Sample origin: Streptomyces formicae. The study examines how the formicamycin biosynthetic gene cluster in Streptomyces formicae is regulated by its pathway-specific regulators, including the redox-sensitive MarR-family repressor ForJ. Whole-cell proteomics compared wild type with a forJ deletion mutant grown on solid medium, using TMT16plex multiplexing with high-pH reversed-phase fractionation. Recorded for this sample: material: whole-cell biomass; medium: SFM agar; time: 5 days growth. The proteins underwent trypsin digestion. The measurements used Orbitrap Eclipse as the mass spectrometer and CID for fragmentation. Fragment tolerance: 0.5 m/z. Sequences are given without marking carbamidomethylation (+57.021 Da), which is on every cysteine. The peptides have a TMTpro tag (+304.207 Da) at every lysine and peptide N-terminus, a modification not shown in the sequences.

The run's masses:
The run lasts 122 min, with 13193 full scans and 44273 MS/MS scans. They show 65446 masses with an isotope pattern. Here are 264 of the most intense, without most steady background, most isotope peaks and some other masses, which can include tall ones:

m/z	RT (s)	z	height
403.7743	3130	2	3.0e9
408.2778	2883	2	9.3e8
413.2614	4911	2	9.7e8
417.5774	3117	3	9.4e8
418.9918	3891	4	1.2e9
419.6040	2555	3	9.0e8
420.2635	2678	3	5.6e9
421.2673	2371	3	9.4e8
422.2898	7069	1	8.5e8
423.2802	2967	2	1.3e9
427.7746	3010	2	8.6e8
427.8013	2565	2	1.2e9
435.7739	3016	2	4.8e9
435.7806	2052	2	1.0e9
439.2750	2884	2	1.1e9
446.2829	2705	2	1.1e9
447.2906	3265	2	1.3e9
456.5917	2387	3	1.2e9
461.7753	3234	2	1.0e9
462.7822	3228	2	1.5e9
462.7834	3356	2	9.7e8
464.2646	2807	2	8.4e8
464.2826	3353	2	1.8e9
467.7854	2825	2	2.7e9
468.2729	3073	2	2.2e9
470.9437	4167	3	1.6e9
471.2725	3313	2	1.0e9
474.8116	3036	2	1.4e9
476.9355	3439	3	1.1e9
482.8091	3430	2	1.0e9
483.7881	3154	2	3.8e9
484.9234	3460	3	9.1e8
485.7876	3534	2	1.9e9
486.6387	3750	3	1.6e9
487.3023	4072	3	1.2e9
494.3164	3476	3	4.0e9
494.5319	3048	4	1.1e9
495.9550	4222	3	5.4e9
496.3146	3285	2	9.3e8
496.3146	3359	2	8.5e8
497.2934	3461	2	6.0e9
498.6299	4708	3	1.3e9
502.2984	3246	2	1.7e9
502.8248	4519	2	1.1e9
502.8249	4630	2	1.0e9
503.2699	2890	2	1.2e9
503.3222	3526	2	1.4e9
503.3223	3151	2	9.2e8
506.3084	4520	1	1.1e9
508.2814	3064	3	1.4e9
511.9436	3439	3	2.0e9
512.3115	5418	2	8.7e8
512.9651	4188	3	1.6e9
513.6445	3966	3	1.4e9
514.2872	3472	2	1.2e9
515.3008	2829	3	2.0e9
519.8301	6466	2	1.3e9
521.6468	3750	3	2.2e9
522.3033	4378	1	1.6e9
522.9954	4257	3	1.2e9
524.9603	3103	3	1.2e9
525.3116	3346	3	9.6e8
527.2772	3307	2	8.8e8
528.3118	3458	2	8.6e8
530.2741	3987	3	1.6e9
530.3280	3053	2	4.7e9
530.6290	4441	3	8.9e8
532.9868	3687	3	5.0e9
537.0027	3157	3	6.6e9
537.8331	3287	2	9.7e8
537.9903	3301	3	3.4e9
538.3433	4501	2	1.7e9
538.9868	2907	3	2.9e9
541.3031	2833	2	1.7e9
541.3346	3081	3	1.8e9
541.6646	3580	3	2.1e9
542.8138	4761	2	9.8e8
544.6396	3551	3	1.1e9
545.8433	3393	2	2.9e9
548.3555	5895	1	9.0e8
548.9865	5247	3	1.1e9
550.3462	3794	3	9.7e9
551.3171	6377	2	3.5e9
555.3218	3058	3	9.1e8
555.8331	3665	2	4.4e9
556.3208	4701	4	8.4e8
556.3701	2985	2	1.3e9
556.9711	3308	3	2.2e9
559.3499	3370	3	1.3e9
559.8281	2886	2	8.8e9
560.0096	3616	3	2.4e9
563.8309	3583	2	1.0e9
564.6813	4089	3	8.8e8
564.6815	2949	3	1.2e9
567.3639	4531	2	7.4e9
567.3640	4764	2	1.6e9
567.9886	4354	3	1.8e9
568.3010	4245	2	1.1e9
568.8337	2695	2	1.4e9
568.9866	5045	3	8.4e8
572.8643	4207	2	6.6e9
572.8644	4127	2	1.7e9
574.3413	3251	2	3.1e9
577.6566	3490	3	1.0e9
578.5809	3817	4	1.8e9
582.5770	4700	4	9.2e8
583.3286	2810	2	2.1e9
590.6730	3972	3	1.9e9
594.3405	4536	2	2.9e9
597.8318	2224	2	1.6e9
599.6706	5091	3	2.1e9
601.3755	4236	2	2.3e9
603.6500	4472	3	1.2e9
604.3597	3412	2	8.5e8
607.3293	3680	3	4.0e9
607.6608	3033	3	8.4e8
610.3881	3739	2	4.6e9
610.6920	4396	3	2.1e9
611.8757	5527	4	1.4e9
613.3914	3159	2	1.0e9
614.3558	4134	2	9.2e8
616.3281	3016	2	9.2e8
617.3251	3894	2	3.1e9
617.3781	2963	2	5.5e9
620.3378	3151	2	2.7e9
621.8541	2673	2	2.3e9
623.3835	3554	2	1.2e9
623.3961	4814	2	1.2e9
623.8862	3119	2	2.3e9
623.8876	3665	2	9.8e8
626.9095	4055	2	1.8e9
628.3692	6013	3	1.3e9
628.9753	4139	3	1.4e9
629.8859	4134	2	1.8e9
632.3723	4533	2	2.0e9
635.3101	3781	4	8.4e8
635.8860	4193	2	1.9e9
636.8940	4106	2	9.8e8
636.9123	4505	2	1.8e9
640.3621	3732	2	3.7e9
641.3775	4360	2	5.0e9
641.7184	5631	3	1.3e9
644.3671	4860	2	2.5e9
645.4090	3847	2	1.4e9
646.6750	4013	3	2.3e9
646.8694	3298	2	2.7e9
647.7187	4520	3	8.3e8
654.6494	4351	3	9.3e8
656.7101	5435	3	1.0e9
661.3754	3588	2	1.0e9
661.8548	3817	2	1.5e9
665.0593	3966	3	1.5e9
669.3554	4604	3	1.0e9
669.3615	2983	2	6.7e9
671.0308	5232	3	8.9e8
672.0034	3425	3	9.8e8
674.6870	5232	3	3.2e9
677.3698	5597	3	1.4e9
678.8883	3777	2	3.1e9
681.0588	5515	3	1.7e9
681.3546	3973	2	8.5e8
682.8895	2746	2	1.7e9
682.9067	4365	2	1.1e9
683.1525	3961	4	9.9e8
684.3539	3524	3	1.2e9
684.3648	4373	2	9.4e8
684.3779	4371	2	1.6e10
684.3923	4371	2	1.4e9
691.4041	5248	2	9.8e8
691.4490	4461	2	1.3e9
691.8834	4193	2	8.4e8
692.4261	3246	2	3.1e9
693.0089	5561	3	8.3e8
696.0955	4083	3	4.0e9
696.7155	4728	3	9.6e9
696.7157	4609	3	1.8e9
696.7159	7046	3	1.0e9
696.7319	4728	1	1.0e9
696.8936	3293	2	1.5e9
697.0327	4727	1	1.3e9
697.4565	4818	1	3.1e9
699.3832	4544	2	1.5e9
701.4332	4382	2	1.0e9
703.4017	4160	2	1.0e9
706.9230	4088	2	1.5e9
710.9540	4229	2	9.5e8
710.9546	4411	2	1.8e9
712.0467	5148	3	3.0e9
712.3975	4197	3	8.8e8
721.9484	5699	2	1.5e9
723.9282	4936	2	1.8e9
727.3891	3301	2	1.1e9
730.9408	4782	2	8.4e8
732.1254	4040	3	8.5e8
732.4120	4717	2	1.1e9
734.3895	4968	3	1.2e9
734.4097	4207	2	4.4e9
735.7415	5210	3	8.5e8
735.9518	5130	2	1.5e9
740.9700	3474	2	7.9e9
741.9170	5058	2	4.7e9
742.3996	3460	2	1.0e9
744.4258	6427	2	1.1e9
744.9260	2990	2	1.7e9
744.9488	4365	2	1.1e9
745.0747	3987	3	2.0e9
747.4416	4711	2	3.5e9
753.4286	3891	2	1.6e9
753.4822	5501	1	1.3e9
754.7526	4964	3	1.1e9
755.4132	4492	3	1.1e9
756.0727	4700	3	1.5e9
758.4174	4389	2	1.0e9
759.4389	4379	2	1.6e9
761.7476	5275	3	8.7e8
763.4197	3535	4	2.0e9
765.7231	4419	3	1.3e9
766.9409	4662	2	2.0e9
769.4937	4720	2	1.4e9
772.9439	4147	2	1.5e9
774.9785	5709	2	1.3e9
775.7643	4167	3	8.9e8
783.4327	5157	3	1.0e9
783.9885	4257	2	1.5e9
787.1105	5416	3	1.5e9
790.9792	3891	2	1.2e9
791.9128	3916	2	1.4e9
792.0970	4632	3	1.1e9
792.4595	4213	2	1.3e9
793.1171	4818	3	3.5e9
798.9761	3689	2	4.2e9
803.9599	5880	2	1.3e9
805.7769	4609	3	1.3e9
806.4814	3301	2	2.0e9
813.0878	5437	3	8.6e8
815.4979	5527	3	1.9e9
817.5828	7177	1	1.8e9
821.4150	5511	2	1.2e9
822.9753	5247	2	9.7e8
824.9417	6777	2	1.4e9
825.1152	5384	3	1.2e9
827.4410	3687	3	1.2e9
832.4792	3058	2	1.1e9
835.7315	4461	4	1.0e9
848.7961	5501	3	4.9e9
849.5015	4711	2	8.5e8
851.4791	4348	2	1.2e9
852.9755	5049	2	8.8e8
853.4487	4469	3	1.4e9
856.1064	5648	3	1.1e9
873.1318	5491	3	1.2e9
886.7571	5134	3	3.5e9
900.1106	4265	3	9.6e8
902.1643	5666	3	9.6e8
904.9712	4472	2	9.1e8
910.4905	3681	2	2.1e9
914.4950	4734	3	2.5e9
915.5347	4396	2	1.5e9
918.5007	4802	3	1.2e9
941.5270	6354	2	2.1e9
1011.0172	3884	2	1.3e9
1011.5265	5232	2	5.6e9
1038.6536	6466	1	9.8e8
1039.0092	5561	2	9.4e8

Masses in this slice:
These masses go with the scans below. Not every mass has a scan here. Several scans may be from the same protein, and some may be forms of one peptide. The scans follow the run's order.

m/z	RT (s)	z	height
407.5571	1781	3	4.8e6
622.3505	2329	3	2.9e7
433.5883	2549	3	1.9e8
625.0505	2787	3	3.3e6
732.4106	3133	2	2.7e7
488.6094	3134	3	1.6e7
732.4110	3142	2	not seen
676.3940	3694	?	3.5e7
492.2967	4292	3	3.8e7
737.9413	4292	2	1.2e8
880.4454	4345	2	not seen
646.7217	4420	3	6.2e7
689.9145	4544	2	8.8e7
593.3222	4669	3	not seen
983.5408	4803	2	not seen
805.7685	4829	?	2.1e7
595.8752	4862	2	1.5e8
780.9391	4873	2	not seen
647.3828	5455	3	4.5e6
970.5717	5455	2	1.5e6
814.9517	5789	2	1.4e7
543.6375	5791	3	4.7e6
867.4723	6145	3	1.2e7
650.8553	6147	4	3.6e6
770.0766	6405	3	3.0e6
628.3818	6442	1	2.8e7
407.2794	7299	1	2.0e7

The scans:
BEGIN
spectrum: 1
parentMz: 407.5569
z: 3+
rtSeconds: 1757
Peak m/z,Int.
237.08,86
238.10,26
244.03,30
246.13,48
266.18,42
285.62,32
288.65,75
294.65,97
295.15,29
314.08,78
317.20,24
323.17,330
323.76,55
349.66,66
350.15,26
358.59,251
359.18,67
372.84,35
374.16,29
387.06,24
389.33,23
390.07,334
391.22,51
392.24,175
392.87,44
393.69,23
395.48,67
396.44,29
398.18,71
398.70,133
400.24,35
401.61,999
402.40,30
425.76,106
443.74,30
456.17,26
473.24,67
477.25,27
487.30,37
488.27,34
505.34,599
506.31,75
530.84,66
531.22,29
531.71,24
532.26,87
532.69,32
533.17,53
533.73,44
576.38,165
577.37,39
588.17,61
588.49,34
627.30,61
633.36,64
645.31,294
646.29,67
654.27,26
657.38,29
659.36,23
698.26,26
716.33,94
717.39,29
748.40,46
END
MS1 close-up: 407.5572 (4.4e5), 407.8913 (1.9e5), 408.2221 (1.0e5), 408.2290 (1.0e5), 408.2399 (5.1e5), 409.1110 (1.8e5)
Top candidate: EAAGDAVGAR [secure]
Fragment matches: 237.08 [y5(2+)]; 246.13 [y2]; 294.65 [y6(2+)]; 323.17 [y7(2+)]; 358.59 [y8(2+)]; 401.61 [p-H2O(3+)]; 473.24 [y5]; 477.25 [a2]; 487.30 [b2-H2O]; 505.34 [b2]; 506.31 [b2 iso1]; 576.38 [b3]; 577.37 [b3 iso1]; 633.36 [b4]; 645.31 [y7]; 646.29 [y7 iso1]; 716.33 [y8]; 717.39 [y8 iso1]; 748.40 [b5]

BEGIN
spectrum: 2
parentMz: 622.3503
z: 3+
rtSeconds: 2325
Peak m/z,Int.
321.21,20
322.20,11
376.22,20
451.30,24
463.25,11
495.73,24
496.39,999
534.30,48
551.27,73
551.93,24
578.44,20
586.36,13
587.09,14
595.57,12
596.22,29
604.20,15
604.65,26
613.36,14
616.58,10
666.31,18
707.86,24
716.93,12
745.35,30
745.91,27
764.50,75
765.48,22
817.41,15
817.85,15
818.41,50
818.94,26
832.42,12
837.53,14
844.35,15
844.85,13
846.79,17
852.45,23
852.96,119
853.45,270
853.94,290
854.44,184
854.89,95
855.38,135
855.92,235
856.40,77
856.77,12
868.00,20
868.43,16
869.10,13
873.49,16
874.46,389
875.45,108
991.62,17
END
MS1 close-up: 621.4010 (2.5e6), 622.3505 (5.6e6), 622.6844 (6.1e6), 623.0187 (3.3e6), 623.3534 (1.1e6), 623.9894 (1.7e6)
Top candidate: ASAPQDARPSEK [secure]
Fragment matches: 376.22 [b1]; 451.30 [y1]; 496.39 [y6(2+)]; 534.30 [b3]; 551.27 [b8(2+)]; 707.86 [b11(2+)]; 745.35 [y11(2+)]; 764.50 [y4]; 765.48 [y4 iso1]; 874.46 [b6]; 875.45 [b6 iso1]

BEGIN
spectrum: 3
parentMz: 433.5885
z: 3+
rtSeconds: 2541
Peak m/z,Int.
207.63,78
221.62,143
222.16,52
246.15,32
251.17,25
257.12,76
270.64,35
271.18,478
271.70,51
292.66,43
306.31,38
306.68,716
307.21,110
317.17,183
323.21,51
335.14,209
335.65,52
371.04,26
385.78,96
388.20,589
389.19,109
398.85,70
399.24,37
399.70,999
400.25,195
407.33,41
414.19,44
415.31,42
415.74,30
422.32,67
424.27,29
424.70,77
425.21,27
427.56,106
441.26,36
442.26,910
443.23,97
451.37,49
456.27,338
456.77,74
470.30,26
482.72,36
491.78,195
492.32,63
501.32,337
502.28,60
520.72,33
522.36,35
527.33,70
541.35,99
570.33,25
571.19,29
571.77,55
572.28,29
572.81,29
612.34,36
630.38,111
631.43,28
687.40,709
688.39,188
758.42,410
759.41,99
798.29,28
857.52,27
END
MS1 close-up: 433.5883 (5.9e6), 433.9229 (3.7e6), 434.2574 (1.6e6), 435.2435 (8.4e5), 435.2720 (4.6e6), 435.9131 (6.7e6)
Top candidate: HVGAEAAALR [favoured]; alternatively HVAGEAAALR [outside chance]
The peaks leave doubt about the order of one residue pair.
Fragment matches (best match): 221.62 [b1(2+)]; 251.17 [y5(2+)]; 271.18 [b2(2+) or y2-NH3]; 335.14 [b4(2+)]; 399.70 [b5(2+)]; 427.56 [p-H2O(3+)]; 442.26 [b1]; 443.23 [b1 iso1]; 501.32 [y5]; 502.28 [y5 iso1]; 541.35 [b2]; 570.33 [a3]; 630.38 [y6]; 631.43 [y6 iso1]; 758.42 [y8]; 759.41 [y8 iso1]; 857.52 [y9]

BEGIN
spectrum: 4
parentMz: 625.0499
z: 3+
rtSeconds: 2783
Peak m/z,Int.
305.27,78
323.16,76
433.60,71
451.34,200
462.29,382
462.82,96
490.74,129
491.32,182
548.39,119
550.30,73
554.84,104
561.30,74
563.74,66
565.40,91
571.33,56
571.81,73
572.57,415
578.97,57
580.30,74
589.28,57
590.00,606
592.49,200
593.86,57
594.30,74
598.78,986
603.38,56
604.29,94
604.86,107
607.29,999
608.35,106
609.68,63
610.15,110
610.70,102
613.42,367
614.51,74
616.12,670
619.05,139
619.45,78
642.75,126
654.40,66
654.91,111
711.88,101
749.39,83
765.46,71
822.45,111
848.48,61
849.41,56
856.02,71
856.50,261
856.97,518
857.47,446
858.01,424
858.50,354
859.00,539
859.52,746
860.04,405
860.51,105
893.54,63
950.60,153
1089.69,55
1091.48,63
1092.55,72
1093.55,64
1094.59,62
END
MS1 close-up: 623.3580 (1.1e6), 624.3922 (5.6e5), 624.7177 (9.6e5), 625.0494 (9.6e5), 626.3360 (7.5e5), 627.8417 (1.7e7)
Top candidate: AKDGQSLNK [secure]
Fragment matches: 451.34 [y1]; 462.29 [b3(2+)]; 490.74 [b4(2+)]; 548.39 [y2-NH3]; 554.84 [b5(2+)]; 565.40 [y2]; 598.78 [b6(2+)]; 619.05 [p-H2O(3+)]; 654.91 [b7(2+)]; 711.88 [b8(2+)]; 749.39 [y8(2+)]; 765.46 [y4]; 893.54 [y5]; 950.60 [y6]

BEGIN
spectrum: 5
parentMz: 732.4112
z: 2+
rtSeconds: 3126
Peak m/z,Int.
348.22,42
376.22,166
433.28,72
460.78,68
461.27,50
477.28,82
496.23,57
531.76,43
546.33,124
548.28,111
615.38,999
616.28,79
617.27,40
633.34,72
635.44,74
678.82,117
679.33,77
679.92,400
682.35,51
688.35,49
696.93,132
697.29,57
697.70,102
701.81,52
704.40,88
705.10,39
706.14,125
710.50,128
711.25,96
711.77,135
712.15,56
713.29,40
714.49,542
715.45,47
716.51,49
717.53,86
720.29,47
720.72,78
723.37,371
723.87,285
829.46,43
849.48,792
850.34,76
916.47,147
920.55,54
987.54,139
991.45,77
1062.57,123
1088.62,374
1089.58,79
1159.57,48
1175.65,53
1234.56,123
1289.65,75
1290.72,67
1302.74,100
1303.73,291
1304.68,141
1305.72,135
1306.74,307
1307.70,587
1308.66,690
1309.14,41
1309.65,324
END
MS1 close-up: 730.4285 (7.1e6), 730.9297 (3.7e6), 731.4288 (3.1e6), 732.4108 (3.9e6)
Top candidate: ATASVDAAALNR [secure]
Fragment matches: 348.22 [a1]; 376.22 [b1]; 477.28 [b2]; 548.28 [b3]; 615.38 [y6]; 616.28 [y6 iso1]; 635.44 [b4]; 716.51 [b5-H2O]; 723.37 [p-H2O(2+)]; 829.46 [y8]; 849.48 [b6]; 850.34 [b6 iso1]; 916.47 [y9]; 920.55 [b7]; 987.54 [y10]; 991.45 [b8]; 1062.57 [b9]; 1088.62 [y11]; 1089.58 [y11 iso1]; 1175.65 [b10]; 1289.65 [b11]; 1290.72 [b11 iso1]

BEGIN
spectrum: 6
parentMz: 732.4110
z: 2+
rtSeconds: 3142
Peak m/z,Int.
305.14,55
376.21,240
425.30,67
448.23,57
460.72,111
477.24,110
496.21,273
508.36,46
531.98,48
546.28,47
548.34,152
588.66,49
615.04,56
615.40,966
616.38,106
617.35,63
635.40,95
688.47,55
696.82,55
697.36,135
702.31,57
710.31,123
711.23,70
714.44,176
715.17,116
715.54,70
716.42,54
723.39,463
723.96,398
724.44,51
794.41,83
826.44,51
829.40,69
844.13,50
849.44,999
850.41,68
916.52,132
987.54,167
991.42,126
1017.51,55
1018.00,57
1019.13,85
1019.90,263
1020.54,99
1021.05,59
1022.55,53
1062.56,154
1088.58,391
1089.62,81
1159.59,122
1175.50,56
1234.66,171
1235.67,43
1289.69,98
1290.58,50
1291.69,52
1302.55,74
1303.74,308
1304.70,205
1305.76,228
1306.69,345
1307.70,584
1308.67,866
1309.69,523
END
The same precursor as scan 5 and at about the same time. Shared peaks include scan 5's b8, b9, b11, y6, y8, y9, y10 and y11.
Top candidate: ATASVDAAALNR [secure]
Fragment matches: 376.21 [b1]; 477.24 [b2]; 548.34 [b3]; 615.40 [y6]; 616.38 [y6 iso1]; 635.40 [b4]; 723.39 [p-H2O(2+)]; 829.40 [y8]; 849.44 [b6]; 850.41 [b6 iso1]; 916.52 [y9]; 987.54 [y10]; 991.42 [b8]; 1062.56 [b9]; 1088.58 [y11]; 1089.62 [y11 iso1]; 1289.69 [b11]; 1290.58 [b11 iso1]

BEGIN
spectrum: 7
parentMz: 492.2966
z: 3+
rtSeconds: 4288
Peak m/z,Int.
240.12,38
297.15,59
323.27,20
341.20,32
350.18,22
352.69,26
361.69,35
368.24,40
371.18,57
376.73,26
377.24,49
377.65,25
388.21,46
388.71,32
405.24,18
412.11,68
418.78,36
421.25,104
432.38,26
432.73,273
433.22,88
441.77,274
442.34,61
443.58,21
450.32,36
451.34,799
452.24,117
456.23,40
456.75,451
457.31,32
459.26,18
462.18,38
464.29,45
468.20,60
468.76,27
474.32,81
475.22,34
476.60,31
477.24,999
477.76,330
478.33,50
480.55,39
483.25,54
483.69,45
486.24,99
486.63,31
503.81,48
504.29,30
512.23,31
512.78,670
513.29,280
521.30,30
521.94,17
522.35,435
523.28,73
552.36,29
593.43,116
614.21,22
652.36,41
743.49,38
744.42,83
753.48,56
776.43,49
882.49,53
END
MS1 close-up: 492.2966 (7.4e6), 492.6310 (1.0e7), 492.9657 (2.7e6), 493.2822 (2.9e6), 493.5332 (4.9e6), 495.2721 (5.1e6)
Top candidate: FSLTEAAK [secure]
Fragment matches: 361.69 [y4(2+)]; 377.24 [b4(2+)]; 432.73 [b5-H2O(2+)]; 441.77 [b5(2+)]; 451.34 [y1]; 477.24 [b6(2+)]; 486.24 [p-H2O(3+)]; 512.78 [b7(2+) or y7(2+)]; 521.30 [b2-H2O]; 522.35 [y2]; 523.28 [y2 iso1]; 593.43 [y3]; 652.36 [b3]; 753.48 [b4]; 882.49 [b5]

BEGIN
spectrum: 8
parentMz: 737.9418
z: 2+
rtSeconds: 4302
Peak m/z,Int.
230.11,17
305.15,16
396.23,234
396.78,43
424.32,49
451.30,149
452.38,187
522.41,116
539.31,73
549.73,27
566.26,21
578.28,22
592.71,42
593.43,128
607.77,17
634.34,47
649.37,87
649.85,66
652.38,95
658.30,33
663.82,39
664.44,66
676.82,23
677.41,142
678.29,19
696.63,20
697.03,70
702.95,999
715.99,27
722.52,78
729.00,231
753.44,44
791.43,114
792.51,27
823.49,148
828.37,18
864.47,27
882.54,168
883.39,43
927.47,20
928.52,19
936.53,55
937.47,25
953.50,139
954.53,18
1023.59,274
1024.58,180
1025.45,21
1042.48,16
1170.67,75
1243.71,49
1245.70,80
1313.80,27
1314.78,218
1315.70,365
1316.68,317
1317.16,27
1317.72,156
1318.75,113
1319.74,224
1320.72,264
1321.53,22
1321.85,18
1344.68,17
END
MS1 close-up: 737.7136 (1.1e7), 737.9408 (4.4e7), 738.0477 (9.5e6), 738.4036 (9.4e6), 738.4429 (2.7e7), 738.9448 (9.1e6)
Same neutral mass as scan 7, at another charge and at about the same time. Shared peaks include that scan's b3, b4, b5, y1, y2 and y3.
Top candidate: FSLTEAAK [secure]
Fragment matches: 424.32 [a1]; 451.30 [y1]; 452.38 [b1]; 522.41 [y2]; 539.31 [b2]; 593.43 [y3]; 634.34 [b3-H2O]; 652.38 [b3]; 722.52 [y4]; 729.00 [p-H2O(2+)]; 753.44 [b4]; 823.49 [y5]; 864.47 [b5-H2O]; 882.54 [b5]; 883.39 [b5 iso1]; 953.50 [b6]; 954.53 [b6 iso1]; 1023.59 [y7]; 1024.58 [b7]; 1025.45 [b7 iso1]

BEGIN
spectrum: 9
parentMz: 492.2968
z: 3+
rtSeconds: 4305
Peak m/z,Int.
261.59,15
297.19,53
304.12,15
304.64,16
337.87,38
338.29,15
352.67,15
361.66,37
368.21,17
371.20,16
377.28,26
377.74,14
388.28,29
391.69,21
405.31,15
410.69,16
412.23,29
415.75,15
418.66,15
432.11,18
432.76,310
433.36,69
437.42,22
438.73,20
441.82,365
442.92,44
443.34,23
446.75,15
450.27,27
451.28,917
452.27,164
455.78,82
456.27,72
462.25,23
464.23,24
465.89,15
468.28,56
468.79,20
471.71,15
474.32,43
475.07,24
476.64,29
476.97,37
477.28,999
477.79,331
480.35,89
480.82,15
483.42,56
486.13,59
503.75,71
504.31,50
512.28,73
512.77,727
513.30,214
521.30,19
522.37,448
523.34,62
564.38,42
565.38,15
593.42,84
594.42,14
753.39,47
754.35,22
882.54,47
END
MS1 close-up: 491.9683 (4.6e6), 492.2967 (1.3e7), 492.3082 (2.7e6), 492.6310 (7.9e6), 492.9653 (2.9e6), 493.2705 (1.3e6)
Same neutral mass as scan 8, in a different charge state and at about the same time. Shared peaks include that scan's b4, b5, y1, y2 and y3.
Top candidate: FSLTEAAK [secure]
Fragment matches: 297.19 [y3(2+)]; 361.66 [y4(2+)]; 377.28 [b4(2+)]; 412.23 [y5(2+)]; 432.76 [b5-H2O(2+)]; 441.82 [b5(2+)]; 451.28 [y1]; 477.28 [b6(2+)]; 512.28 [y7(2+)]; 522.37 [y2]; 523.34 [y2 iso1]; 593.42 [y3]; 594.42 [y3 iso1]; 753.39 [b4]; 754.35 [b4 iso1]; 882.54 [b5]

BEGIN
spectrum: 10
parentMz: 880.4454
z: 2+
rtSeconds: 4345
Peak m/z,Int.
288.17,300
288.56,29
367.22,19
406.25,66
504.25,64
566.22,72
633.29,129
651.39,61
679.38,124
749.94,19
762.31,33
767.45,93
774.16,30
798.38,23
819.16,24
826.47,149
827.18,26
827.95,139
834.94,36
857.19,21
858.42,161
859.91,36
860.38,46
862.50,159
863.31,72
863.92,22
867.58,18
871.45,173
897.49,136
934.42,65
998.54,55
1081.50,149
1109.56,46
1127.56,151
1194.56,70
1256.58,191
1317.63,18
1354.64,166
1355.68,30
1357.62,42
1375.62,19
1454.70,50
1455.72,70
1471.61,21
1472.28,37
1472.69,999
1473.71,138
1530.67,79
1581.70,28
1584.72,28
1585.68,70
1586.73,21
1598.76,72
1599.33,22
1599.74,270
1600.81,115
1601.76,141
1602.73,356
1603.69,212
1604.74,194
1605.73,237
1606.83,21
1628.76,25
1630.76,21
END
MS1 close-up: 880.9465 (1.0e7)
Top candidate: TCLFATEETDLR [secure]
Fragment matches: 288.17 [y2]; 406.25 [b1]; 504.25 [y4]; 566.22 [b2]; 633.29 [y5]; 651.39 [a3]; 679.38 [b3]; 762.31 [y6]; 798.38 [a4]; 826.47 [b4]; 871.45 [p-H2O(2+)]; 897.49 [b5]; 934.42 [y8]; 998.54 [b6]; 1081.50 [y9]; 1109.56 [b7-H2O]; 1127.56 [b7]; 1194.56 [y10]; 1256.58 [b8]; 1354.64 [y11]; 1355.68 [y11 iso1]; 1357.62 [b9]; 1454.70 [b10-H2O]; 1472.69 [b10]; 1473.71 [b10 iso1]; 1585.68 [b11]; 1586.73 [b11 iso1]

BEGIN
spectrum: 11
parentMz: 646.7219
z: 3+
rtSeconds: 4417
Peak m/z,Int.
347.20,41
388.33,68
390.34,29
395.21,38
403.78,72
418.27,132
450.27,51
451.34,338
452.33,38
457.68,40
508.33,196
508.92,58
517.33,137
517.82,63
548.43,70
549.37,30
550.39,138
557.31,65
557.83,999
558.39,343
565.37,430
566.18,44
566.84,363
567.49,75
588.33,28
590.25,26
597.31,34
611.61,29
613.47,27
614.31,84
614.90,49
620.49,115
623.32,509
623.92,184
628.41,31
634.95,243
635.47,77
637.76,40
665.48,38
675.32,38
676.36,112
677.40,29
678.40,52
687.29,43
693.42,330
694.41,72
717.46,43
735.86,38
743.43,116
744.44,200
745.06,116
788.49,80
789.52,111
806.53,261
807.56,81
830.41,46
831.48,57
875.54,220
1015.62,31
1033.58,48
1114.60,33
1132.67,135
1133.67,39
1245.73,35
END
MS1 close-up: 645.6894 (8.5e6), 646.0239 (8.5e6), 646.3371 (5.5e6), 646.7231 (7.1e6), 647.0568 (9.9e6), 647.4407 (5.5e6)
Top candidate: AVLEASGTVLQNK [secure]
Fragment matches: 347.20 [y3(2+)]; 403.78 [y4(2+)]; 451.34 [y1]; 452.33 [y1 iso1]; 508.33 [b8-H2O(2+)]; 517.33 [b8(2+)]; 557.83 [b9-H2O(2+)]; 565.37 [y2]; 566.18 [y2 iso1]; 566.84 [b9(2+)]; 588.33 [b3]; 611.61 [y9(2+)]; 614.31 [b10-H2O(2+)]; 623.32 [b10(2+)]; 676.36 [y10(2+) or y3-NH3]; 678.40 [b11-H2O(2+)]; 693.42 [y3]; 694.41 [y3 iso1]; 717.46 [b4]; 744.44 [b12(2+)]; 789.52 [y4-NH3]; 806.53 [y4]; 807.56 [y4 iso1]; 875.54 [b6]; 1015.62 [b8-H2O]; 1033.58 [b8]; 1132.67 [b9]; 1245.73 [b10]

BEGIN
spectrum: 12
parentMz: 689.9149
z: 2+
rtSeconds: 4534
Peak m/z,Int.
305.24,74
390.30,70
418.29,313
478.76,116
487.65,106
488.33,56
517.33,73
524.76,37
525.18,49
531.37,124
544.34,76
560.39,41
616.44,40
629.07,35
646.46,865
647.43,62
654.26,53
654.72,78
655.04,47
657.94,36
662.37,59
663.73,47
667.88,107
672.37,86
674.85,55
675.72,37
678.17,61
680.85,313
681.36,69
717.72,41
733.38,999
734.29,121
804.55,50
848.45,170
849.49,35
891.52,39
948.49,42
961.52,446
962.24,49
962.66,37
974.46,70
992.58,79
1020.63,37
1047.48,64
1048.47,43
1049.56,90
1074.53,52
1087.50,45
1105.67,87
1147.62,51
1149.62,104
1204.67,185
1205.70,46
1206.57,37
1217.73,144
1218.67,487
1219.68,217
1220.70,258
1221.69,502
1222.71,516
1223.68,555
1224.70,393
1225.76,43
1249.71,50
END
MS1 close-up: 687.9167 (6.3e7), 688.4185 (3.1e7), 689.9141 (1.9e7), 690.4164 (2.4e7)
Top candidate: LLDASSTLVR [secure]
Fragment matches: 390.30 [a1]; 418.29 [b1]; 488.33 [y4]; 531.37 [b2]; 646.46 [b3]; 647.43 [b3 iso1]; 662.37 [y6]; 680.85 [p-H2O(2+)]; 733.38 [y7]; 734.29 [y7 iso1]; 804.55 [b5]; 848.45 [y8]; 849.49 [y8 iso1]; 891.52 [b6]; 961.52 [y9]; 974.46 [b7-H2O]; 992.58 [b7]; 1105.67 [b8]; 1204.67 [b9]; 1205.70 [b9 iso1]

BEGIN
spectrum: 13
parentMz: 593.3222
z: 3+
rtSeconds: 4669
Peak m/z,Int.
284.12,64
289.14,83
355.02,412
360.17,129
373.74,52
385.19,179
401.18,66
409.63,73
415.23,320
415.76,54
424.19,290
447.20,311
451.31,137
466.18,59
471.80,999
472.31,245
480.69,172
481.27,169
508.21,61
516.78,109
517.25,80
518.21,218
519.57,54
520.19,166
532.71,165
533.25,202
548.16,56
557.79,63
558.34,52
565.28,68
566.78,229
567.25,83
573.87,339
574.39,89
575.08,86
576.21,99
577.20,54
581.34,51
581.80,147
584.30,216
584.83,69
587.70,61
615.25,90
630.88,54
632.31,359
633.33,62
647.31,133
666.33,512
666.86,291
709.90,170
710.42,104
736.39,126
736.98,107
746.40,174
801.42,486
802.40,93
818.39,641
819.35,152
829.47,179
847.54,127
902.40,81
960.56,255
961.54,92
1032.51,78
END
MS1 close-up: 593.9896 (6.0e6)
Top candidate: AGDVVTLWNASANR [secure]
Fragment matches: 289.14 [y2]; 360.17 [y3]; 373.74 [b5(2+)]; 409.63 [y7(2+)]; 415.23 [b2-H2O]; 447.20 [y4]; 466.18 [y8(2+)]; 471.80 [b7-H2O(2+)]; 480.69 [b7(2+)]; 516.78 [y9(2+)]; 518.21 [y5]; 520.19 [a3]; 548.16 [b3]; 566.78 [y10(2+)]; 573.87 [b8(2+)]; 615.25 [y6-NH3]; 630.88 [b9(2+)]; 632.31 [y6]; 633.33 [y6 iso1]; 647.31 [b4]; 666.33 [b10(2+)]; 709.90 [b11(2+)]; 736.39 [b12-H2O(2+)]; 746.40 [b5]; 818.39 [y7]; 819.35 [y7 iso1]; 829.47 [b6-H2O]; 847.54 [b6]; 960.56 [b7]; 961.54 [b7 iso1]; 1032.51 [y9]

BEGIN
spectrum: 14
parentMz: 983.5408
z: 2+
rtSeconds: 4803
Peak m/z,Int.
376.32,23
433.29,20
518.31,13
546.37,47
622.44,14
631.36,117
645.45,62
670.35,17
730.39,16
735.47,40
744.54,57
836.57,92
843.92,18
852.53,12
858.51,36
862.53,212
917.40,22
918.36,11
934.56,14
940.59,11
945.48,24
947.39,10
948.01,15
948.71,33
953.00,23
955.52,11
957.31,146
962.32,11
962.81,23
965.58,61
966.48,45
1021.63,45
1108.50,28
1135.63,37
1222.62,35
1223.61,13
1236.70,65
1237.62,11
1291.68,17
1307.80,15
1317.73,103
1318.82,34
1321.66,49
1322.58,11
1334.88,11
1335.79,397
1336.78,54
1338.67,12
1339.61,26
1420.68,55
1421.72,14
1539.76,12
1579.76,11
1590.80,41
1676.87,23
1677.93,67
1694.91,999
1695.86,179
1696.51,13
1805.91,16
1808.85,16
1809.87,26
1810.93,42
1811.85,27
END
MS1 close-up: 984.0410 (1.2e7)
Top candidate: AGIVVNYNTVPFDPR [secure]
Fragment matches: 376.32 [b1]; 433.29 [b2]; 546.37 [b3]; 631.36 [y5]; 645.45 [b4]; 730.39 [y6]; 744.54 [b5]; 858.51 [b6]; 945.48 [y8]; 1021.63 [b7]; 1108.50 [y9]; 1135.63 [b8]; 1222.62 [y10]; 1223.61 [y10 iso1]; 1236.70 [b9]; 1237.62 [b9 iso1]; 1317.73 [b10-H2O]; 1321.66 [y11]; 1322.58 [y11 iso1]; 1335.79 [b10]; 1336.78 [b10 iso1]; 1420.68 [y12]; 1421.72 [y12 iso1]; 1590.80 [y14]; 1676.87 [b13-H2O]; 1677.93 [b13-NH3]; 1694.91 [b13]; 1695.86 [b13 iso1]

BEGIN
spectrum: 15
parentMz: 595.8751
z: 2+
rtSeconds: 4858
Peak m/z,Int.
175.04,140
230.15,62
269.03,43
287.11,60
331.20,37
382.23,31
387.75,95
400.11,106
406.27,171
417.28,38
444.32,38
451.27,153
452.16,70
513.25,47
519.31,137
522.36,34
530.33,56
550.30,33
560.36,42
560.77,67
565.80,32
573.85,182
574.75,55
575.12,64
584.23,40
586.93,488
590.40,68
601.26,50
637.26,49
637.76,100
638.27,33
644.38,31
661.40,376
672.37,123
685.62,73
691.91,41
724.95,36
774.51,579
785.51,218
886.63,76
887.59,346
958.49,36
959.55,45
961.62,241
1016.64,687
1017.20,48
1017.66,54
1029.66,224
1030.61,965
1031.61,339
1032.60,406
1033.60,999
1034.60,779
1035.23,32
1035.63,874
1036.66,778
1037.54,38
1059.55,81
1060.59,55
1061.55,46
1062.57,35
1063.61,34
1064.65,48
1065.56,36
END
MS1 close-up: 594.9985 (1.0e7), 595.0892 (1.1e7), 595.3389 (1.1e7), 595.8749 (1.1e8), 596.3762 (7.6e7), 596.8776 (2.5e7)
Top candidate: TIAALLER [secure]
Fragment matches: 175.04 [y1]; 287.11 [y2-NH3]; 406.27 [b1]; 417.28 [y3]; 513.25 [y4-NH3]; 519.31 [b2]; 530.33 [y4]; 586.93 [p-H2O(2+)]; 590.40 [b3]; 661.40 [b4]; 672.37 [y6]; 774.51 [b5]; 785.51 [y7]; 887.59 [b6]; 1016.64 [b7]

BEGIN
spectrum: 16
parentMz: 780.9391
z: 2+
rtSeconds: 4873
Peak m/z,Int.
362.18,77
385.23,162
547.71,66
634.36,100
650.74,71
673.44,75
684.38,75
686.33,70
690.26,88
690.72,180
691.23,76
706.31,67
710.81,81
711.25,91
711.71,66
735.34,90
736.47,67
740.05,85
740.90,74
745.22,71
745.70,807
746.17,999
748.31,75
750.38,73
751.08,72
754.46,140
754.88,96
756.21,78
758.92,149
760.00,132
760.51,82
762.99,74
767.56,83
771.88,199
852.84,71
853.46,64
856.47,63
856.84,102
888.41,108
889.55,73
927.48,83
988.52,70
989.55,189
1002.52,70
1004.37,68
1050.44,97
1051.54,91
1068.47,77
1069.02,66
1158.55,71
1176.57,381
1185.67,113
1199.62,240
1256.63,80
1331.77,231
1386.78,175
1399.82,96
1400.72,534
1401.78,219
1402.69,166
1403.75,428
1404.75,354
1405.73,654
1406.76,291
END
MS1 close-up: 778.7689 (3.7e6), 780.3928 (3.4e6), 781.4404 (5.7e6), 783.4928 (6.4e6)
Top candidate: GPLTSWTEPLR [probable]
Fragment matches: 362.18 [b1]; 385.23 [y3]; 673.44 [b4]; 760.51 [b5]; 771.88 [p-H2O(2+)]; 888.41 [y7]; 889.55 [y7 iso1]; 989.55 [y8]; 1158.55 [b8-H2O]; 1176.57 [b8]; 1199.62 [y10]; 1386.78 [b10]

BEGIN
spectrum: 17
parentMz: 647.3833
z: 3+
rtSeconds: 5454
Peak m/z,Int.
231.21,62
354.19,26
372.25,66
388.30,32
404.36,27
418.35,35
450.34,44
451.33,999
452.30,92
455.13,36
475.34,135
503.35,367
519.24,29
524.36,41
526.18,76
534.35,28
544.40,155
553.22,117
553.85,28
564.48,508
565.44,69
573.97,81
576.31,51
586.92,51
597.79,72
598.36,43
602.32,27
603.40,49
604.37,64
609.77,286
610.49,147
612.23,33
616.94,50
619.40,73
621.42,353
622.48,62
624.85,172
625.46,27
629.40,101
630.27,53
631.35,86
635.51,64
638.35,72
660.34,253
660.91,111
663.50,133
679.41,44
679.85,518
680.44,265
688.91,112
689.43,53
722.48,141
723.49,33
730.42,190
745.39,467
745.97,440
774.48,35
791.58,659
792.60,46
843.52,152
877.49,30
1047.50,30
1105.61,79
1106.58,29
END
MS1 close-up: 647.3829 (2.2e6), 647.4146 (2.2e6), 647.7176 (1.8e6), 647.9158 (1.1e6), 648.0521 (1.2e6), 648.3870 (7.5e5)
Top candidate: VWLGDTEITGLK [secure]
Fragment matches: 404.36 [b1]; 451.33 [y1]; 452.30 [y1 iso1]; 544.40 [b7-H2O(2+)]; 553.22 [b7(2+)]; 564.48 [y2]; 565.44 [y2 iso1]; 603.40 [y3-H2O]; 604.37 [y3-NH3]; 609.77 [b8(2+)]; 619.40 [y9(2+)]; 621.42 [y3]; 622.48 [y3 iso1]; 660.34 [b9(2+)]; 679.85 [b10-H2O(2+)]; 688.91 [b10(2+)]; 722.48 [y4]; 723.49 [y4 iso1]; 745.39 [b11(2+)]; 1105.61 [b7]; 1106.58 [b7 iso1]

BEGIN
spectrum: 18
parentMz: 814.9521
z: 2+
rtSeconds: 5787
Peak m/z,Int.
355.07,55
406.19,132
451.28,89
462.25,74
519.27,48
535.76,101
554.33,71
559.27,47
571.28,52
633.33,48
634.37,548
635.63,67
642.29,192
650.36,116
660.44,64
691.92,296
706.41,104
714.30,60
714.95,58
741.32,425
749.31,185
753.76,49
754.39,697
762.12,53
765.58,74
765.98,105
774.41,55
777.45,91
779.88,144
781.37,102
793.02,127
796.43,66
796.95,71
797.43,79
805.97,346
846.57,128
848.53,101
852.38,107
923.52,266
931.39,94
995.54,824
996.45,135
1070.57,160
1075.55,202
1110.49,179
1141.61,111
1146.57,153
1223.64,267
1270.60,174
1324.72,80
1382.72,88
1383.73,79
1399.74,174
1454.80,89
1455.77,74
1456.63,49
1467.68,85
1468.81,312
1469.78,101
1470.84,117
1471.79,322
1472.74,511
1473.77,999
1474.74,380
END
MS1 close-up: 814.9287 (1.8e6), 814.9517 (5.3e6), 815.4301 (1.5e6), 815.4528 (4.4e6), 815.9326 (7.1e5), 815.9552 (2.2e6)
Top candidate: TIDFAAFAEIAR [secure]
Fragment matches: 406.19 [b1]; 519.27 [b2]; 559.27 [y5]; 634.37 [b3]; 706.41 [y6]; 777.45 [y7]; 781.37 [b4]; 805.97 [p-H2O(2+)]; 848.53 [y8]; 852.38 [b5]; 923.52 [b6]; 995.54 [y9]; 996.45 [y9 iso1]; 1070.57 [b7]; 1110.49 [y10]; 1141.61 [b8]; 1223.64 [y11]; 1270.60 [b9]; 1383.73 [b10]; 1454.80 [b11]; 1455.77 [b11 iso1]

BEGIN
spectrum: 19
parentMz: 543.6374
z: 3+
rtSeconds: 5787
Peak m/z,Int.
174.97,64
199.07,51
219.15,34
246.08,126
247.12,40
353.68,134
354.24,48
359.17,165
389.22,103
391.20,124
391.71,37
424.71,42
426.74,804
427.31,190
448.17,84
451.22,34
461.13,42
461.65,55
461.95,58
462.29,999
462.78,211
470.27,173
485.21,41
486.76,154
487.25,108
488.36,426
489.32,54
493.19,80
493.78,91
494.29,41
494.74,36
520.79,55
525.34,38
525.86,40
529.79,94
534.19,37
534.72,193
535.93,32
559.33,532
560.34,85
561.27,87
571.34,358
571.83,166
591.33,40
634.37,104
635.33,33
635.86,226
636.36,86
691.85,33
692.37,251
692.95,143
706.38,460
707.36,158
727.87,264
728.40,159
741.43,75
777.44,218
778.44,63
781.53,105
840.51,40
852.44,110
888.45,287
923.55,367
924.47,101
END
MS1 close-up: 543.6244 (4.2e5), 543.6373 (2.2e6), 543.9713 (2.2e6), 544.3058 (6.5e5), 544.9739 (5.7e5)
Same neutral mass as scan 18, at another charge and at about the same time. The peaks in common include that scan's b3, b4, b5, b6, y5, y6 and y7.
Top candidate: TIDFAAFAEIAR [secure]
Fragment matches: 246.08 [y2]; 353.68 [y6(2+)]; 359.17 [y3]; 389.22 [y7(2+)]; 424.71 [y8(2+)]; 426.74 [b5(2+)]; 462.29 [b6(2+)]; 470.27 [y4-H2O]; 488.36 [y4]; 559.33 [y5]; 560.34 [y5 iso1]; 571.34 [b8(2+)]; 634.37 [b3]; 635.33 [b3 iso1]; 635.86 [b9(2+)]; 692.37 [b10(2+)]; 706.38 [y6]; 707.36 [y6 iso1]; 727.87 [b11(2+)]; 777.44 [y7]; 778.44 [y7 iso1]; 781.53 [b4]; 852.44 [b5]; 923.55 [b6]; 924.47 [b6 iso1]

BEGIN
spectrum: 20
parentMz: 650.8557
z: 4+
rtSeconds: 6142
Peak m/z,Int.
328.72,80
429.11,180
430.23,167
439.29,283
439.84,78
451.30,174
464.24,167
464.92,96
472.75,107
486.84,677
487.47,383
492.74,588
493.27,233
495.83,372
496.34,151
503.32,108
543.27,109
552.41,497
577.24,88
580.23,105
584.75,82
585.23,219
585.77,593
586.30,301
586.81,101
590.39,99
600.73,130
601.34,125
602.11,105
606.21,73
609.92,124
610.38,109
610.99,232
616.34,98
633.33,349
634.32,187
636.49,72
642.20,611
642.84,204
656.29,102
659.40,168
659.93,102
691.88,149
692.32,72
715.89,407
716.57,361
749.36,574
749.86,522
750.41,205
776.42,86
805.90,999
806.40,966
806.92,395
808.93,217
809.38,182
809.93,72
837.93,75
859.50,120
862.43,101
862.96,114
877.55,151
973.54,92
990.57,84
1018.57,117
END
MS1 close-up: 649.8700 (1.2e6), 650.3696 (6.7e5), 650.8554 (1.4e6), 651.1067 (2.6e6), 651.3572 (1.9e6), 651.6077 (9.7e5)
Top candidate: VVSADTLIDVIWGDRPPDTAR [secure]
Fragment matches: 464.24 [y8(2+)]; 492.74 [y9(2+)]; 503.32 [b2]; 585.77 [y10(2+)]; 590.39 [b3]; 642.20 [y11(2+)]; 656.29 [y6]; 659.40 [b10(2+)]; 691.88 [y12(2+)]; 715.89 [b11(2+)]; 749.36 [y13(2+)]; 776.42 [b5]; 805.90 [y14(2+)]; 808.93 [b12(2+)]; 837.93 [b13(2+)]; 859.50 [b6-H2O]; 862.96 [y15(2+)]; 877.55 [b6]; 990.57 [b7]

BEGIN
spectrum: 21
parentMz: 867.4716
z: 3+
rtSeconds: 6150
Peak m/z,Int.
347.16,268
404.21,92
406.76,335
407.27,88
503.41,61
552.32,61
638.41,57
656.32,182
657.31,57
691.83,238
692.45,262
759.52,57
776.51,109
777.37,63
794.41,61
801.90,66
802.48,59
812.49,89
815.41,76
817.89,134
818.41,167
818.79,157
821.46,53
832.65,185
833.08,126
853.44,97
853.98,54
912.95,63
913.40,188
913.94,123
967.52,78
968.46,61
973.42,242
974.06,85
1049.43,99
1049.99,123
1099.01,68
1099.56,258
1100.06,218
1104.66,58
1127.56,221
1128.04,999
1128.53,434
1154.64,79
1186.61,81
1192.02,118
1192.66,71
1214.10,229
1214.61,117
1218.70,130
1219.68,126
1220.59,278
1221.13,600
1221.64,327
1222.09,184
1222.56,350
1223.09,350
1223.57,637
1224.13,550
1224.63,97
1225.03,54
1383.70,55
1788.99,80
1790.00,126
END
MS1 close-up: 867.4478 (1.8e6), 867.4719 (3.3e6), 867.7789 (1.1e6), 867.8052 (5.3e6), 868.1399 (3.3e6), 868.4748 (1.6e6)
The same neutral mass as scan 20, in a different charge state and at about the same time. Recurring here: that scan's b2, b5, y6 and y12(2+).
Top candidate: VVSADTLIDVIWGDRPPDTAR [probable]
Fragment matches: 347.16 [y3]; 404.21 [b1]; 406.76 [y7(2+)]; 503.41 [b2]; 552.32 [b8(2+)]; 638.41 [y6-H2O]; 656.32 [y6]; 657.31 [y6 iso1]; 691.83 [y12(2+)]; 776.51 [b5]; 777.37 [b5 iso1]; 794.41 [y7-H2O]; 812.49 [y7]; 853.44 [y15-H2O(2+)]; 913.40 [y16(2+)]; 967.52 [y9-NH3]; 968.46 [y9-NH3 iso1]; 973.42 [b15(2+)]; 1049.99 [y19(2+)]; 1099.56 [y20(2+)]; 1128.04 [b18(2+)]; 1214.10 [b20(2+)]; 1218.70 [b9]; 1788.99 [b14]

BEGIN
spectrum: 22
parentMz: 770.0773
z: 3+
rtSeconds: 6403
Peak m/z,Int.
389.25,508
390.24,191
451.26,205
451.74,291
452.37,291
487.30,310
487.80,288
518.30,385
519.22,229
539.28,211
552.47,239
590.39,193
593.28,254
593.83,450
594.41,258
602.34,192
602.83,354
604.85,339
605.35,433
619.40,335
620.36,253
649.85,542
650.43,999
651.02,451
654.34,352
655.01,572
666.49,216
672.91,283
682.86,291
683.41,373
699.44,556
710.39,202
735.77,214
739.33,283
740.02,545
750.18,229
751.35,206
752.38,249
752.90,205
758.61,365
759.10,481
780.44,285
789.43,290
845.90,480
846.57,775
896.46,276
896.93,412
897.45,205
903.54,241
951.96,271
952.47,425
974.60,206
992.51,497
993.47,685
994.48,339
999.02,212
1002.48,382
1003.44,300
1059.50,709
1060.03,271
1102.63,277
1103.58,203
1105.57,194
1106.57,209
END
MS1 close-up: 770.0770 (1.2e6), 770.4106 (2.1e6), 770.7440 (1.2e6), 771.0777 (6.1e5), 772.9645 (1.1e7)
Top candidate: GEVAQLAETINQMTETLR [probable]
Fragment matches: 389.25 [y3]; 390.24 [y3 iso1]; 518.30 [y4]; 590.39 [b3]; 602.83 [b9(2+)]; 619.40 [y5]; 789.43 [b5]; 845.90 [b13(2+)]; 896.46 [b14(2+)]; 992.51 [y8]; 1102.63 [b8]; 1103.58 [b8 iso1]; 1105.57 [y9]

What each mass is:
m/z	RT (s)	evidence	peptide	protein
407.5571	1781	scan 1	EAAGDAVGAR	Regulatory protein (A0A291Q180)
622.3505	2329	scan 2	ASAPQDARPSEK	ABC-type xenobiotic transporter (A0A291Q705)
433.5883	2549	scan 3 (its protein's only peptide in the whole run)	HVGAEAAALR (uncertain)	Sporulation protein-related proteins (A0A291QCY2), if the peptide is right (rests on one peptide)
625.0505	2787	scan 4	AKDGQSLNK	Circadian input-output histidine kinase CikA (A0A291QHD3)
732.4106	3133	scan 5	ATASVDAAALNR	Circadian input-output histidine kinase CikA (A0A291QHD3)
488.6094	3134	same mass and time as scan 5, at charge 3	ATASVDAAALNR	Circadian input-output histidine kinase CikA (A0A291QHD3)
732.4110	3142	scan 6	ATASVDAAALNR	Circadian input-output histidine kinase CikA (A0A291QHD3)
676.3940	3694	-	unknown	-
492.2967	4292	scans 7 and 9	FSLTEAAK	ABC-type xenobiotic transporter (A0A291Q705)
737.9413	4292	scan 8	FSLTEAAK	ABC-type xenobiotic transporter (A0A291Q705)
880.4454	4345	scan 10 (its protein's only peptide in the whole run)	TCLFATEETDLR	moaA (rests on one peptide)
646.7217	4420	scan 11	AVLEASGTVLQNK	glyA
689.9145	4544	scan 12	LLDASSTLVR	Putative MerR-family transcriptional regulator (A0A291Q9K7)
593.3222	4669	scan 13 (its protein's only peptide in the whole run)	AGDVVTLWNASANR	Putative cytochrome P450 hydroxylase (A0A291Q2F7) (rests on one peptide)
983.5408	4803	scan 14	AGIVVNYNTVPFDPR	glyA
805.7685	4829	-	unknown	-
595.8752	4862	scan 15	TIAALLER	Putative MerR-family transcriptional regulator (A0A291Q9K7)
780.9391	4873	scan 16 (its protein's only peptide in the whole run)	GPLTSWTEPLR	Uncharacterized protein (A0A291QIJ6) (rests on one peptide)
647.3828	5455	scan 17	VWLGDTEITGLK	Methionine ABC transporter ATP-binding protein (A0A291Q1M0)
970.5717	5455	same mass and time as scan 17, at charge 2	VWLGDTEITGLK	Methionine ABC transporter ATP-binding protein (A0A291Q1M0)
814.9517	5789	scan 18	TIDFAAFAEIAR	glyA
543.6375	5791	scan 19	TIDFAAFAEIAR	glyA
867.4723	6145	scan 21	VVSADTLIDVIWGDRPPDTAR	Regulatory protein (A0A291Q180)
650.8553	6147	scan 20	VVSADTLIDVIWGDRPPDTAR	Regulatory protein (A0A291Q180)
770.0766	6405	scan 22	GEVAQLAETINQMTETLR	Circadian input-output histidine kinase CikA (A0A291QHD3)
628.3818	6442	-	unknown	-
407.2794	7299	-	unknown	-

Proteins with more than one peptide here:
- Scans 1, 20 and 21: 2 peptides of Regulatory protein (KY5_0473c, A0A291Q180). These scans cover residues 66-86 and 1010-1019 of its 1042 residues.
- Scans 2, 7, 8 and 9: 2 peptides of ABC-type xenobiotic transporter (KY5_2255, A0A291Q705). These scans cover residues 141-148 and 332-343 of its 350 residues.
- Scans 4, 5, 6 and 22: 3 peptides of Circadian input-output histidine kinase CikA (KY5_5876, A0A291QHD3). These scans cover residues 14-22, 30-41 and 350-367 of its 1829 residues.
- Scans 11, 14, 18 and 19: 3 peptides of Serine hydroxymethyltransferase (glyA, A0A291QEP3). These scans cover residues 52-64, 191-202 and 348-362 of its 431 residues.
- Scans 12 and 15: 2 peptides of Putative MerR-family transcriptional regulator (KY5_3373, A0A291Q9K7). These scans cover residues 46-53 and 131-140 of its 208 residues.